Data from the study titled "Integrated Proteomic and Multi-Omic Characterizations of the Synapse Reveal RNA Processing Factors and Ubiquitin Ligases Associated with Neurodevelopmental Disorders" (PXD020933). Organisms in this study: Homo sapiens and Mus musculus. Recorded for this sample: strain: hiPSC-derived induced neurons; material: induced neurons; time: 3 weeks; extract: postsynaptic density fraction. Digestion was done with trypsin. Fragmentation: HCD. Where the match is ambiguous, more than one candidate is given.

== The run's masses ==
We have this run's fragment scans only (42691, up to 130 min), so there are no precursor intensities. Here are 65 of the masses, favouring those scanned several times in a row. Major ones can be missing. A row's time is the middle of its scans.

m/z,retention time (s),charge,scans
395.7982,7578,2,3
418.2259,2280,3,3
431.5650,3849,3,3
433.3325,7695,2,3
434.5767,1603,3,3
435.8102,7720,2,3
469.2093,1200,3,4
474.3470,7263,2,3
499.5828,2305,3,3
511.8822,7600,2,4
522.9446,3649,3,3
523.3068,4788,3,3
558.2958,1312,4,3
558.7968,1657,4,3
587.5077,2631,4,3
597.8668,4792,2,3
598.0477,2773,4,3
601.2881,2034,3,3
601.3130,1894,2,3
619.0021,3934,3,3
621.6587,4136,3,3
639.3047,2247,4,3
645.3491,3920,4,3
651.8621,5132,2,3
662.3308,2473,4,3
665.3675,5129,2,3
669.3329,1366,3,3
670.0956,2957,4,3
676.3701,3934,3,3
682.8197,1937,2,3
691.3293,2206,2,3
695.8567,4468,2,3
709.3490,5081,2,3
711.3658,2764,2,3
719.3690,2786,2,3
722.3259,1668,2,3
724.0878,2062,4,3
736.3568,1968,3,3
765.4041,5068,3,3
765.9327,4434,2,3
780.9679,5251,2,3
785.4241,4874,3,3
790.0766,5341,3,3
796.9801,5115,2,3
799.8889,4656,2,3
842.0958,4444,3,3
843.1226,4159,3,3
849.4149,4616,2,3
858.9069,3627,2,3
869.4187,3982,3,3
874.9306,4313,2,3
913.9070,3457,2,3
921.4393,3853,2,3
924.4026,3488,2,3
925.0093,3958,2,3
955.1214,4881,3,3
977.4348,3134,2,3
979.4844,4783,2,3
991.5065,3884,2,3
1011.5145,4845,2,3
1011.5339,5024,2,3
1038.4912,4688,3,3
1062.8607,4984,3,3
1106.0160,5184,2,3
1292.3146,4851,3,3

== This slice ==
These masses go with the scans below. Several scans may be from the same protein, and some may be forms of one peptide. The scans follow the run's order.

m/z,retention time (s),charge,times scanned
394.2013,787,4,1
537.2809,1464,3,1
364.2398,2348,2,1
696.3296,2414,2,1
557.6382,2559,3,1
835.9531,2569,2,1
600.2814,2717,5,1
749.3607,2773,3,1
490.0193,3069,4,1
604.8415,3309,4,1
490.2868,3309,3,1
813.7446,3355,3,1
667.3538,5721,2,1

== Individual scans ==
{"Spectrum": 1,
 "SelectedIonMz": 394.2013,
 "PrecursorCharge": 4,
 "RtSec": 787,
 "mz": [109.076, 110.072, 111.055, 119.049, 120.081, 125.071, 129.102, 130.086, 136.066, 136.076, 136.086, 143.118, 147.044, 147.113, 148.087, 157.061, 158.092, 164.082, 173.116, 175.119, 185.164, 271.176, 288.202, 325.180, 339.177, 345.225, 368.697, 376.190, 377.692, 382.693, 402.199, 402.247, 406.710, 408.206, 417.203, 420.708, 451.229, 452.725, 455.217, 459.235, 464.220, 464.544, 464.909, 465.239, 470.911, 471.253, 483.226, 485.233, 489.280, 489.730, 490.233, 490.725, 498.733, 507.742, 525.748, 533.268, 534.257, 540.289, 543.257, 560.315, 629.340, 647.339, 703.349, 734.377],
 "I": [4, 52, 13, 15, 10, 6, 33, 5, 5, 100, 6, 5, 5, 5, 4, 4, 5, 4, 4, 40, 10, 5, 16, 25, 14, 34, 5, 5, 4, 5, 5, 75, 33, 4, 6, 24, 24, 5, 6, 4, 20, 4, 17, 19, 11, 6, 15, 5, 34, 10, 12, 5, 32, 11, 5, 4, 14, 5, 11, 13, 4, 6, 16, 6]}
Peak annotations: y1 at 175.119, y2 at 288.202, y3 at 345.225, y3(2+) at 173.116, y4 at 402.247, y5 at 489.280, y6 at 560.315, y7 at 647.339, y8 at 734.377, y14(3+) at 470.911, b6 at 703.349, b7(2+) at 420.708, b8(2+) at 464.220, b9(2+) at 507.742, b10(2+) at 543.257, y1-NH3 at 158.092, y2-NH3 at 271.176, y7-H2O at 629.340, b8-H2O(2+) at 455.217, b9-H2O(2+) at 498.733, b10-H2O(2+) at 534.257, imm H at 110.072, imm Y at 136.076
Rank 1: YSRPQAHSSASGGIR
Estimated probability: 99%
Lower-ranked matches: none found

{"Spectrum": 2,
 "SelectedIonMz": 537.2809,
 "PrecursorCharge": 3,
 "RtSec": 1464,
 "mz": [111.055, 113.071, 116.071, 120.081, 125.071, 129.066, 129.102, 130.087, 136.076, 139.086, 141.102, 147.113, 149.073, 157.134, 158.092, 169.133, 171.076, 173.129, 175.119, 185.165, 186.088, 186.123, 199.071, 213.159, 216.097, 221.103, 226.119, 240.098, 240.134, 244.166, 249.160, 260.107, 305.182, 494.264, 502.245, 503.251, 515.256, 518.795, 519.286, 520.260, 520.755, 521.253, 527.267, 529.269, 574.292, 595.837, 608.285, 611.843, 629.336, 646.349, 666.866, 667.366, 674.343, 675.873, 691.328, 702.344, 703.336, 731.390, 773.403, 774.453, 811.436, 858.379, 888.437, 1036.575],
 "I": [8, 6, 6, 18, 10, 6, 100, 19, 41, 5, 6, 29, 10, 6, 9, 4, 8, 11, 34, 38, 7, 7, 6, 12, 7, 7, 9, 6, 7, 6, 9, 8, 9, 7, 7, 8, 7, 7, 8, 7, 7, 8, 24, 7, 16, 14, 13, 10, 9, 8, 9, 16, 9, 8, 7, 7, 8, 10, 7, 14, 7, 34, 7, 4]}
Peak annotations: y1 at 175.119, y5 at 646.349, y6 at 774.453, y8 at 1036.575, y8(2+) at 518.795, y10(2+) at 611.843, y11(2+) at 675.873, b2 at 260.107, y1-NH3 at 158.092, y11-H2O(2+) at 666.866, y11-NH3(2+) at 667.366, y12-NH3(2+) at 731.390, imm Y at 136.076
Rank 1: MQQSVYVKDDKIR
Estimated probability: 90%
Lower-ranked matches: none found

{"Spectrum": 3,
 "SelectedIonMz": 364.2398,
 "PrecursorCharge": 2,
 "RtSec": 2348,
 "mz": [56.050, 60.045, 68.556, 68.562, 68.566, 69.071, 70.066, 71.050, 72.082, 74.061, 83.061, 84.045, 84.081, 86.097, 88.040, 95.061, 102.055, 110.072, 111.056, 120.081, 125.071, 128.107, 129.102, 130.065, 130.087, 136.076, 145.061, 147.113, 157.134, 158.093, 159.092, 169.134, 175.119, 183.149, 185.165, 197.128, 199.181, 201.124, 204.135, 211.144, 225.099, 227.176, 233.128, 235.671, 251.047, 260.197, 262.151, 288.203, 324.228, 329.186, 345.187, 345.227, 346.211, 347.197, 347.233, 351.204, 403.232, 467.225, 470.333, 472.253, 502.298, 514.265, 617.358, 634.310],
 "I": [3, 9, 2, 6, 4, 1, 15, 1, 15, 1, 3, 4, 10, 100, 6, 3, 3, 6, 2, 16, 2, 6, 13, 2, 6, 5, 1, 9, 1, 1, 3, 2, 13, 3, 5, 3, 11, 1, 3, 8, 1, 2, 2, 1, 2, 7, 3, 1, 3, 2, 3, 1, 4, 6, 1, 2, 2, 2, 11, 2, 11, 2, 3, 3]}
Peak annotations: y1 at 147.113, y2 at 260.197, y4 at 470.333, y4(2+) at 235.671, b2 at 145.061, y1-H2O at 129.102, y1-NH3 at 130.087, a1 at 60.045, int. IP-CO at 183.149, int. II-CO at 199.181, int. IP at 211.144, int. II at 227.176, int. IPI at 324.228, imm P at 70.066, imm K-NH3 at 84.081, imm L/I at 86.097
Rank 1: SGIPIIK
Estimated probability: 85%
Lower-ranked matches: SGLPLIK (10%)
Leucine and isoleucine cannot be told apart here.

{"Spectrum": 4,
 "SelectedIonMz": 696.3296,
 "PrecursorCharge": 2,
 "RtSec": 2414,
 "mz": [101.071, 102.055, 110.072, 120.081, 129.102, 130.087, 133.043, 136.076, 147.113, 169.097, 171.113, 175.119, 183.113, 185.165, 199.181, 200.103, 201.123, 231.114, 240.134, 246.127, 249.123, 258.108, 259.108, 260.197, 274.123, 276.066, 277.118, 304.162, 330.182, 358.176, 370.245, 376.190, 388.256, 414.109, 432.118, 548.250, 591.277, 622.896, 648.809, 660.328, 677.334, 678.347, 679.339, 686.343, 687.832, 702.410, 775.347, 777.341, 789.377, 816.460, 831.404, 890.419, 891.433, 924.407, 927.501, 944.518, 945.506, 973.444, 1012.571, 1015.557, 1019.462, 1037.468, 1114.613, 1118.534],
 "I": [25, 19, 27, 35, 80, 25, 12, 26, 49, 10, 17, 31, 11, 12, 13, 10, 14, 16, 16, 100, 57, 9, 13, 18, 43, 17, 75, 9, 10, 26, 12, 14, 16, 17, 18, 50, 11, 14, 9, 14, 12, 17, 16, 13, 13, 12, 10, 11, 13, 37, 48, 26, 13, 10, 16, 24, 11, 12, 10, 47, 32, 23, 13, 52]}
Peak annotations: y1 at 175.119, y2 at 304.162, y5 at 660.328, y6 at 789.377, y7 at 890.419, y8 at 1019.462, y9 at 1118.534, b2 at 274.123, a1 at 133.043, a2 at 246.127, imm E at 102.055
Rank 1: C[+57.0215]IVETENLEER
Estimated probability: 99%
Lower-ranked matches: none found

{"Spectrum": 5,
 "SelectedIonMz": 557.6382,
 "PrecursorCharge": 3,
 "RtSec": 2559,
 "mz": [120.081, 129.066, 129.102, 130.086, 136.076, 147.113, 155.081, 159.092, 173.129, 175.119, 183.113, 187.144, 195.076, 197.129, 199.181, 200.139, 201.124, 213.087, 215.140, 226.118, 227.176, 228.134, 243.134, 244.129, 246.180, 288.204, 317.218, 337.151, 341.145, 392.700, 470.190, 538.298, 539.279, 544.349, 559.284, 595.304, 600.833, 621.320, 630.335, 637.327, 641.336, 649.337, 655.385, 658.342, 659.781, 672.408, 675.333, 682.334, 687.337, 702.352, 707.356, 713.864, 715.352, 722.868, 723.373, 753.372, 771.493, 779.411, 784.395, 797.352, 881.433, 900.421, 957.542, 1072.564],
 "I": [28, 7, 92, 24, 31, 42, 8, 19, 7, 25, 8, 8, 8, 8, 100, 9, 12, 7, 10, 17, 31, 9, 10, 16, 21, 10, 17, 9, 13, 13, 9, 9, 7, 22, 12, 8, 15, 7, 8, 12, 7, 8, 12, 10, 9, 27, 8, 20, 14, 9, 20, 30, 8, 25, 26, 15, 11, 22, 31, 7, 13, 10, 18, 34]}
Peak annotations: y1 at 147.113, y2 at 246.180, y3 at 317.218, y5 at 544.349, y6 at 672.408, y9 at 957.542, y11(2+) at 600.833, y12(2+) at 658.342, y13(2+) at 722.868, y14(2+) at 779.411, b2 at 227.176, b11(2+) at 621.320, y1-H2O at 129.102, y1-NH3 at 130.086, y6-NH3 at 655.385, y12-H2O(2+) at 649.337, y13-H2O(2+) at 713.864, a2 at 199.181, y13(2+) isotope at 723.373
Rank 1: LLEDRSGEVQNLAVK
Estimated probability: 90%
Lower-ranked matches: none found

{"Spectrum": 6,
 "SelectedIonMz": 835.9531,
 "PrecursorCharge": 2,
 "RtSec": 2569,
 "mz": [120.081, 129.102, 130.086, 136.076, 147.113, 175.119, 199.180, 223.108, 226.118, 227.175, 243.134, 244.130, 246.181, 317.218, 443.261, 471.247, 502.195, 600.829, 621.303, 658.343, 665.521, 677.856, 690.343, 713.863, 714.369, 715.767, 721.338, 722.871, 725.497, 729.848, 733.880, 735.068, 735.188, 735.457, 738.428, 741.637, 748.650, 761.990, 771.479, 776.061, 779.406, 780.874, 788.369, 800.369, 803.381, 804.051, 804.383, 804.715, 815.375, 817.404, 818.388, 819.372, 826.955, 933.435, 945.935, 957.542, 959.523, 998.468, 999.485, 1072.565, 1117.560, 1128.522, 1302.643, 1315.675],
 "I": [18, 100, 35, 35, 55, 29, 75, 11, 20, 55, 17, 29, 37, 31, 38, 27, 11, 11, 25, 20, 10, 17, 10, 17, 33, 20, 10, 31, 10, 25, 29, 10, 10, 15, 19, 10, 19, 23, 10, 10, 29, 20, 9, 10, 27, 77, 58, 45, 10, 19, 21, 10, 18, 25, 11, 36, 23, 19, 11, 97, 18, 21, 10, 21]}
Same neutral mass as scan 5, in a different charge state and at about the same time. Recurring here: scan 5's y1, y2, y3, y9, y11(2+), y12(2+), y13(2+) and y14(2+).
Peak annotations: y1 at 147.113, y2 at 246.181, y3 at 317.218, y7 at 771.479, y9 at 957.542, y11(2+) at 600.829, y12 at 1315.675, y12(2+) at 658.343, y13(2+) at 722.871, y14(2+) at 779.406, b2 at 227.175, b4 at 471.247, b6 at 714.369, b11(2+) at 621.303, b12(2+) at 677.856, y1-H2O at 129.102, y1-NH3 at 130.086, y13-H2O(2+) at 713.863, a2 at 199.180, precursor-H2O(2+) at 826.955
Rank 1: LLEDRSGEVQNLAVK
Estimated probability: 90%
Lower-ranked matches: none found

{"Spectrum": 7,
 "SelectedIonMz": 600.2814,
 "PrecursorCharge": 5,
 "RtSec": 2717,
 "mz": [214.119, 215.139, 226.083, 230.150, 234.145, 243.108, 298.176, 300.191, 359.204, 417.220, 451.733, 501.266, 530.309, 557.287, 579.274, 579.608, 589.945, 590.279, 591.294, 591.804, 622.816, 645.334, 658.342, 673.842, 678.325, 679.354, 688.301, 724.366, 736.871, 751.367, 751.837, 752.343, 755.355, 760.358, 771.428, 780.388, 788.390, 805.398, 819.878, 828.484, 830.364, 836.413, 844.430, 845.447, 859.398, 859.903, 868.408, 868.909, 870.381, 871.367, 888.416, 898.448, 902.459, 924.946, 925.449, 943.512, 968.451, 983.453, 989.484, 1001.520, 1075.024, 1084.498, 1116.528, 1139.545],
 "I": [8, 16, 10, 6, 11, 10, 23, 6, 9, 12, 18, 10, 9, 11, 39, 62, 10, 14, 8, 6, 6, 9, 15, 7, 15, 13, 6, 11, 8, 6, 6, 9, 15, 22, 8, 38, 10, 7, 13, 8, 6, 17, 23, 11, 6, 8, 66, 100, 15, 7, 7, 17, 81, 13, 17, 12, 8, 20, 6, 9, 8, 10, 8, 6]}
Peak annotations: y3 at 359.204, y11(2+) at 673.842, y12(2+) at 724.366, y14(2+) at 788.390, y17(2+) at 924.946, y18(2+) at 968.451, y19(3+) at 678.325, b2 at 214.119, y10-H2O(2+) at 591.294, y13-NH3(2+) at 751.367, y17(2+) isotope at 925.449
Rank 1: NVLDSSSDFPSSGEGATFTQSHHHLPSR
Estimated probability: 90%
Lower-ranked matches: none found

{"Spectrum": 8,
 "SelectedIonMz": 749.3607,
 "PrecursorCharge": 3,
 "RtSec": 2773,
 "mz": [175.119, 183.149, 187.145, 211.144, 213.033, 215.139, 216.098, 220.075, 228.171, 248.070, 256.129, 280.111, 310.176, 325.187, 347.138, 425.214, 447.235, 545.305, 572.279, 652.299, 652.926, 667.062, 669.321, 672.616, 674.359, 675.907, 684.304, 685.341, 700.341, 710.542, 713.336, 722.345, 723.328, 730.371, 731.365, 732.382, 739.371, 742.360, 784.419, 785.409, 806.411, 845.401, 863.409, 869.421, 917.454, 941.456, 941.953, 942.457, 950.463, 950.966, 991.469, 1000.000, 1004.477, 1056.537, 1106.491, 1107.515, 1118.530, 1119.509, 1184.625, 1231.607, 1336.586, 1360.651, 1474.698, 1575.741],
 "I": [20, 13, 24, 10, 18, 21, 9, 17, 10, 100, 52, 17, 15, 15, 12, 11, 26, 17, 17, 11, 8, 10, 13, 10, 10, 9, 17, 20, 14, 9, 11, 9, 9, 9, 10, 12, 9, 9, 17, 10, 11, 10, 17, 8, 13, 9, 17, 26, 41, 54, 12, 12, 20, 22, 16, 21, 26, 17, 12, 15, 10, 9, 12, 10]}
Peak annotations: y2 at 310.176, y3 at 447.235, y5 at 674.359, y7 at 917.454, y8 at 1004.477, y9 at 1118.530, y10 at 1231.607, y11 at 1360.651, y12 at 1474.698, y13 at 1575.741, y14(2+) at 845.401, y16(2+) at 950.463, y17(2+) at 1000.000, b2 at 248.070, b3 at 347.138, y16-H2O(2+) at 941.456, y16-NH3(2+) at 941.953, a2 at 220.075, int. PLN at 325.187, int. PLNTNE at 669.321, y16-NH3(2+) isotope at 942.457, y16(2+) isotope at 950.966
Rank 1: SC[+57.0215]VPLNTNELNSNENIHYK
Estimated probability: 90%
Lower-ranked matches: none found

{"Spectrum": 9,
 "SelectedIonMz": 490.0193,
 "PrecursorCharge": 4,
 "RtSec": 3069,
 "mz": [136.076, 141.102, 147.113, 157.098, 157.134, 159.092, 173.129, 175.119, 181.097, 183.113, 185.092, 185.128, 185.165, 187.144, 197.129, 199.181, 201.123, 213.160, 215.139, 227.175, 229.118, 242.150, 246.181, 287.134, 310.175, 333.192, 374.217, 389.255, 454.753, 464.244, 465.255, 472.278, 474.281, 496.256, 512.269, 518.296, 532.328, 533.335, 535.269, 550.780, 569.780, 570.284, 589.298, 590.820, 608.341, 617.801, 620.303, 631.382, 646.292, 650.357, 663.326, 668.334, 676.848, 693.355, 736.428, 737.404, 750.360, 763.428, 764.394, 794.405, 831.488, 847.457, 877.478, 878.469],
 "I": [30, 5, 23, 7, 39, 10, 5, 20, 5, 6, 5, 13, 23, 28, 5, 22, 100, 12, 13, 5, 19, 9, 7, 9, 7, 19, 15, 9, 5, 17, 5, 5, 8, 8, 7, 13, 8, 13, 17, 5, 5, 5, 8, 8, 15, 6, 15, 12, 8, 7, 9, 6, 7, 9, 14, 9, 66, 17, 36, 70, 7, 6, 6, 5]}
Peak annotations: no assignments
Rank 1: no reliable match

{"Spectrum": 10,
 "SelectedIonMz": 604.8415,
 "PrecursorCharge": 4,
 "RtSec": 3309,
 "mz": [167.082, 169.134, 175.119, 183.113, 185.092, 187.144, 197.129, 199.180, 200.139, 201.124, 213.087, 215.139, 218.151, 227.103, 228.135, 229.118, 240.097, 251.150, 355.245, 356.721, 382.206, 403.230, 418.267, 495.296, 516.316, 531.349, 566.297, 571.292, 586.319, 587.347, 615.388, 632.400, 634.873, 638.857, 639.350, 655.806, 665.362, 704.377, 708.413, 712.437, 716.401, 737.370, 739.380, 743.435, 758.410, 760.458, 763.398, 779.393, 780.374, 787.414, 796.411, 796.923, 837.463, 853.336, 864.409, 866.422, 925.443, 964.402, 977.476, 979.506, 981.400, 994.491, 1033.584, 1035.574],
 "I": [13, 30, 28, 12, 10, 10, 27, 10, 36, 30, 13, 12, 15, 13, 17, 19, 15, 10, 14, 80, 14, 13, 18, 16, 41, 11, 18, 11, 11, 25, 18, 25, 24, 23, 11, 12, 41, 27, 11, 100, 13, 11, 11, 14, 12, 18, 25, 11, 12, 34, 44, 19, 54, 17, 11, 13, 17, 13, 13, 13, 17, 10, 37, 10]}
Peak annotations: y2 at 218.151, y4 at 403.230, y5 at 516.316, y6 at 615.388, y7 at 712.437, y7(2+) at 356.721, b3 at 355.245, b7 at 708.413, b8 at 837.463, b10 at 1033.584, b12(2+) at 638.857, b13(2+) at 704.377, b15(2+) at 796.411, y2-H2O at 200.139, y2-NH3 at 201.124, b15-H2O(2+) at 787.414, int. PS-H2O at 167.082, int. PV-CO at 169.134, int. PS at 185.092, int. PV at 197.129, int. EP at 227.103, int. LN at 228.135, int. PVLNA at 495.296, int. PVKDM at 571.292
Rank 1: VVRPQGAEPVKDMPSIPVLNAAK
Estimated probability: 99%
Lower-ranked matches: none found
Looks chimeric with: SVLHEVMEQQTLSIAK (3+, m/z 604.99): y4 at 418.267, y5 at 531.349, b5 at 566.297, y6 at 632.400, b6 at 665.362, y7 at 760.458, b8 at 925.443

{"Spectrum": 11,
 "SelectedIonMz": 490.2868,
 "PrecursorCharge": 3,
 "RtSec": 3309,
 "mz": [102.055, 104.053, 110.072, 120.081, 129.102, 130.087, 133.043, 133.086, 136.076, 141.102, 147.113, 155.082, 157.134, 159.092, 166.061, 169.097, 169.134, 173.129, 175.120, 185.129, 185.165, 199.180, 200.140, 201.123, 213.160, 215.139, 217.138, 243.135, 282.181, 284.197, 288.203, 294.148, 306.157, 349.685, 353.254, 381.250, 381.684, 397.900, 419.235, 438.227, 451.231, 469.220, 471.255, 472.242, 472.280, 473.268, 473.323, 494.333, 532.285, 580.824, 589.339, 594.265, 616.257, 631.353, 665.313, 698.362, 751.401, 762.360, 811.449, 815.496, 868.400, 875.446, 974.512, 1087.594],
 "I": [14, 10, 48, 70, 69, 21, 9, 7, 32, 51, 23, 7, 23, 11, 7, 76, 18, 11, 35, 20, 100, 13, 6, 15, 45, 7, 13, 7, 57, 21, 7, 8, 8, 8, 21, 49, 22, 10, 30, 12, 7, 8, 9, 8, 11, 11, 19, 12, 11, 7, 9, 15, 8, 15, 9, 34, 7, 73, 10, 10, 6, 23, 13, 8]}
Peak annotations: y1 at 147.113, y2 at 294.148, y4 at 594.265, y5 at 665.313, y6 at 762.360, y6(2+) at 381.684, y7 at 875.446, y7(2+) at 438.227, y8 at 974.512, y9 at 1087.594, y11(3+) at 419.235, b2 at 213.160, b4 at 381.250, b5 at 494.333, y1-H2O at 129.102, y1-NH3 at 130.087, y6-CH4SO at 698.362, y6-CH4SO(2+) at 349.685, y7-CH4SO at 811.449, a2 at 185.165, a4 at 353.254, int. LPA at 282.181, int. ALV at 284.197, int. PAH at 306.157, int. PAHY at 469.220, int. PAHYM[+15.9949] at 616.257, imm M at 104.053, imm H at 110.072, imm Y at 136.076
Rank 1: VLPALVIPAHYM[+15.9949]K at M+1
Estimated probability: 99%
Lower-ranked matches: none found

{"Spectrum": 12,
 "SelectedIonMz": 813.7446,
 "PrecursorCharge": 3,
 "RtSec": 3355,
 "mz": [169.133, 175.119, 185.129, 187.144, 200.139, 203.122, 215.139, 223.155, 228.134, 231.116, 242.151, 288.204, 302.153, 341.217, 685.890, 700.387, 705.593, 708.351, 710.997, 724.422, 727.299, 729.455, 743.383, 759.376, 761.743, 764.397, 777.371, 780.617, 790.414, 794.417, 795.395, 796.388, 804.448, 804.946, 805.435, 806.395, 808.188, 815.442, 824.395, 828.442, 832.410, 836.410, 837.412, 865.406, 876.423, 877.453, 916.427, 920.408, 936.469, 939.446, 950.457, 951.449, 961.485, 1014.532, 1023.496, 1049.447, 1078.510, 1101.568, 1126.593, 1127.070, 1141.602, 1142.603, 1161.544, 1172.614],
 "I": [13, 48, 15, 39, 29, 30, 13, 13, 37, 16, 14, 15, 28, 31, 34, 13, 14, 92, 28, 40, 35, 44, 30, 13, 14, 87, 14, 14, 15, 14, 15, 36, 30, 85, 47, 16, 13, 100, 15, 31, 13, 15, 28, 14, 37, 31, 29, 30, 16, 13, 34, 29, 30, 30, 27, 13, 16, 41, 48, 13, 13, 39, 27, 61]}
Peak annotations: y1 at 175.119, y2 at 288.204, y5 at 708.351, y6 at 836.410, y7 at 950.457, y8 at 1078.510, b8 at 828.442, y6 isotope at 837.412
Rank 1: KVAEITGEIQQYQNQPYC[+57.0215]LR at M+1
Estimated probability: 85%
Lower-ranked matches: none found

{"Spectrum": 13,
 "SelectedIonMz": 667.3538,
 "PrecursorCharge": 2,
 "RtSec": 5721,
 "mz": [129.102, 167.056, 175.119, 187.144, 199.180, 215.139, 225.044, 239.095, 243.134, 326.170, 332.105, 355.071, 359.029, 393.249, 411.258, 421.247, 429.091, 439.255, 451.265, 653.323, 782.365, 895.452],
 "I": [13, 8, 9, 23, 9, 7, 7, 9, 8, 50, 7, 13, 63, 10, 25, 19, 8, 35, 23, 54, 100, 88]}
Peak annotations: y1 at 175.119, y3 at 451.265, y5 at 653.323, y6 at 782.365, y7 at 895.452, b3 at 326.170, b4 at 439.255, b4-H2O at 421.247, a4 at 411.258, int. LT-CO at 187.144, int. LT at 215.139, int. LE at 243.134
Rank 1: [-17.0265]-QLTLLESDLYR
Estimated probability: 99%
Lower-ranked matches: none found

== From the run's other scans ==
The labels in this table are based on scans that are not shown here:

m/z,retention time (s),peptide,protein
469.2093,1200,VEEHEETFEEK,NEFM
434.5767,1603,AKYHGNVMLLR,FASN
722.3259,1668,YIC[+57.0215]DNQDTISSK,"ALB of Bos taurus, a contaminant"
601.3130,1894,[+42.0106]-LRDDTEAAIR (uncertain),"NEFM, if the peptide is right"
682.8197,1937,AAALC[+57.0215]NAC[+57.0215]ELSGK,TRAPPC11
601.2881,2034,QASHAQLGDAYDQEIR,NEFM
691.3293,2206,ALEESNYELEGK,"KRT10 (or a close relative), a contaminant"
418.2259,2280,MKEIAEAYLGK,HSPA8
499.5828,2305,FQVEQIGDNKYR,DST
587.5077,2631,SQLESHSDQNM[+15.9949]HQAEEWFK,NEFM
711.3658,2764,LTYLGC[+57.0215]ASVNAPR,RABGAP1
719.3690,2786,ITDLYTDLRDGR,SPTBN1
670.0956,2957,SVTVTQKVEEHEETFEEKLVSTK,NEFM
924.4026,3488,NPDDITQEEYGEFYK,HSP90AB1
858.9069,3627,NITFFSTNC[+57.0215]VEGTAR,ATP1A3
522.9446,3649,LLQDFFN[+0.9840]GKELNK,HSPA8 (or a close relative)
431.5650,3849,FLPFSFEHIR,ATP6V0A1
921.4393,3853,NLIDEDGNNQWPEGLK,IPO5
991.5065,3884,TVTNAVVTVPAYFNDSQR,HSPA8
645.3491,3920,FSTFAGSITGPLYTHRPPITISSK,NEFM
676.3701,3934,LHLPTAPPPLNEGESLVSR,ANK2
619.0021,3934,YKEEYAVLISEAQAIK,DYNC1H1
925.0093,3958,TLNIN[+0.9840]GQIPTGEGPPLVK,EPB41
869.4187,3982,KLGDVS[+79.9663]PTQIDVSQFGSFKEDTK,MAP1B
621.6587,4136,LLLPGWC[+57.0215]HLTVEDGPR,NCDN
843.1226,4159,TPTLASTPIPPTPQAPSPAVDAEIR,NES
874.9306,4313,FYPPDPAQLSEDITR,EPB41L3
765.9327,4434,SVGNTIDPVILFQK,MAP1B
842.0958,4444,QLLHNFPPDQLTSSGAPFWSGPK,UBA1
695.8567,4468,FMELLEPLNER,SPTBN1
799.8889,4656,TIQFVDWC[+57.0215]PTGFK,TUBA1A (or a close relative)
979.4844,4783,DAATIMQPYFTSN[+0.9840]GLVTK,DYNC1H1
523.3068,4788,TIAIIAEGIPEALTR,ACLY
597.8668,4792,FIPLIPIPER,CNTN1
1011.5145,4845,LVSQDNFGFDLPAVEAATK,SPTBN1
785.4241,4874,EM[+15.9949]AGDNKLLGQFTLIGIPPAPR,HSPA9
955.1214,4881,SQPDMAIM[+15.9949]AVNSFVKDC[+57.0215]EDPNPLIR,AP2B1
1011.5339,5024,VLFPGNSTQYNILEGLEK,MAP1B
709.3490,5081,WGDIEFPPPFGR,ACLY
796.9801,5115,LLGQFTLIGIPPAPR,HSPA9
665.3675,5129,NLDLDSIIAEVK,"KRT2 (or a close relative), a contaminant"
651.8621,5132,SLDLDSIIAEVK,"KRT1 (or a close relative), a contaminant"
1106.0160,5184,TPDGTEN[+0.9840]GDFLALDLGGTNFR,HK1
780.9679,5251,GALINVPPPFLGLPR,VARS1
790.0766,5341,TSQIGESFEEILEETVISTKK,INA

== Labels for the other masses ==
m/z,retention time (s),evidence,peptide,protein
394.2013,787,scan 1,YSRPQAHSSASGGIR,CAMSAP2
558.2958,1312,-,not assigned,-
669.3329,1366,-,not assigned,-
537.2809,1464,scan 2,MQQSVYVKDDKIR,KTN1
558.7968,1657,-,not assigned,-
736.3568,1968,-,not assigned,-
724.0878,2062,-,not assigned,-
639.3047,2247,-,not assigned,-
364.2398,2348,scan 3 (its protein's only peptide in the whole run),SGIPIIK,SOS2 (or a close relative) (rests on one peptide)
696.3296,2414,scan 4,C[+57.0215]IVETENLEER,SOS1
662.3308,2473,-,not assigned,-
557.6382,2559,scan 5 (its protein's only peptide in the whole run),LLEDRSGEVQNLAVK,Cand2 (rests on one peptide)
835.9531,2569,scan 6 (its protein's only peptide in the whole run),LLEDRSGEVQNLAVK,Cand2 (rests on one peptide)
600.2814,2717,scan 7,NVLDSSSDFPSSGEGATFTQSHHHLPSR,CAMSAP2
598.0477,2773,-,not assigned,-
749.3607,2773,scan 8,SC[+57.0215]VPLNTNELNSNENIHYK,CAMSAP2
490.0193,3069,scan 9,not assigned,-
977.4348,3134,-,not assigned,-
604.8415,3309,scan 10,VVRPQGAEPVKDMPSIPVLNAAK,CAMSAP2
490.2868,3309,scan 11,VLPALVIPAHYM[+15.9949]K at M+1,FAM171A1
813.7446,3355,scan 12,KVAEITGEIQQYQNQPYC[+57.0215]LR at M+1,SOS1 (or a close relative)
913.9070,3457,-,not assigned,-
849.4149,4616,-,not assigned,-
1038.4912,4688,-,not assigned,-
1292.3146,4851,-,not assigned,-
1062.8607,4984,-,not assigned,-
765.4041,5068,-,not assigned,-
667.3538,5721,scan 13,[-17.0265]-QLTLLESDLYR,SOS1 (or a close relative)
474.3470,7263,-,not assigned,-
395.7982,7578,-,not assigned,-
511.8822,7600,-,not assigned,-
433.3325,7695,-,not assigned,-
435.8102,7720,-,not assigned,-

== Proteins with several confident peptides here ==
- Scans 1, 7, 8 and 10: 4 peptides of Calmodulin-regulated spectrin-associated protein 2 (CAMSAP2, Q08AD1). These scans cover residues 346-368, 370-412 and 511-529 of its 1489 residues.
- Scans 4, 12 and 13: 3 peptides of Son of sevenless homolog 1 (SOS1, Q07889). These scans cover residues 787-797, 838-848 and 963-982 of its 1333 residues. 2 of the peptides could also come from a close relative.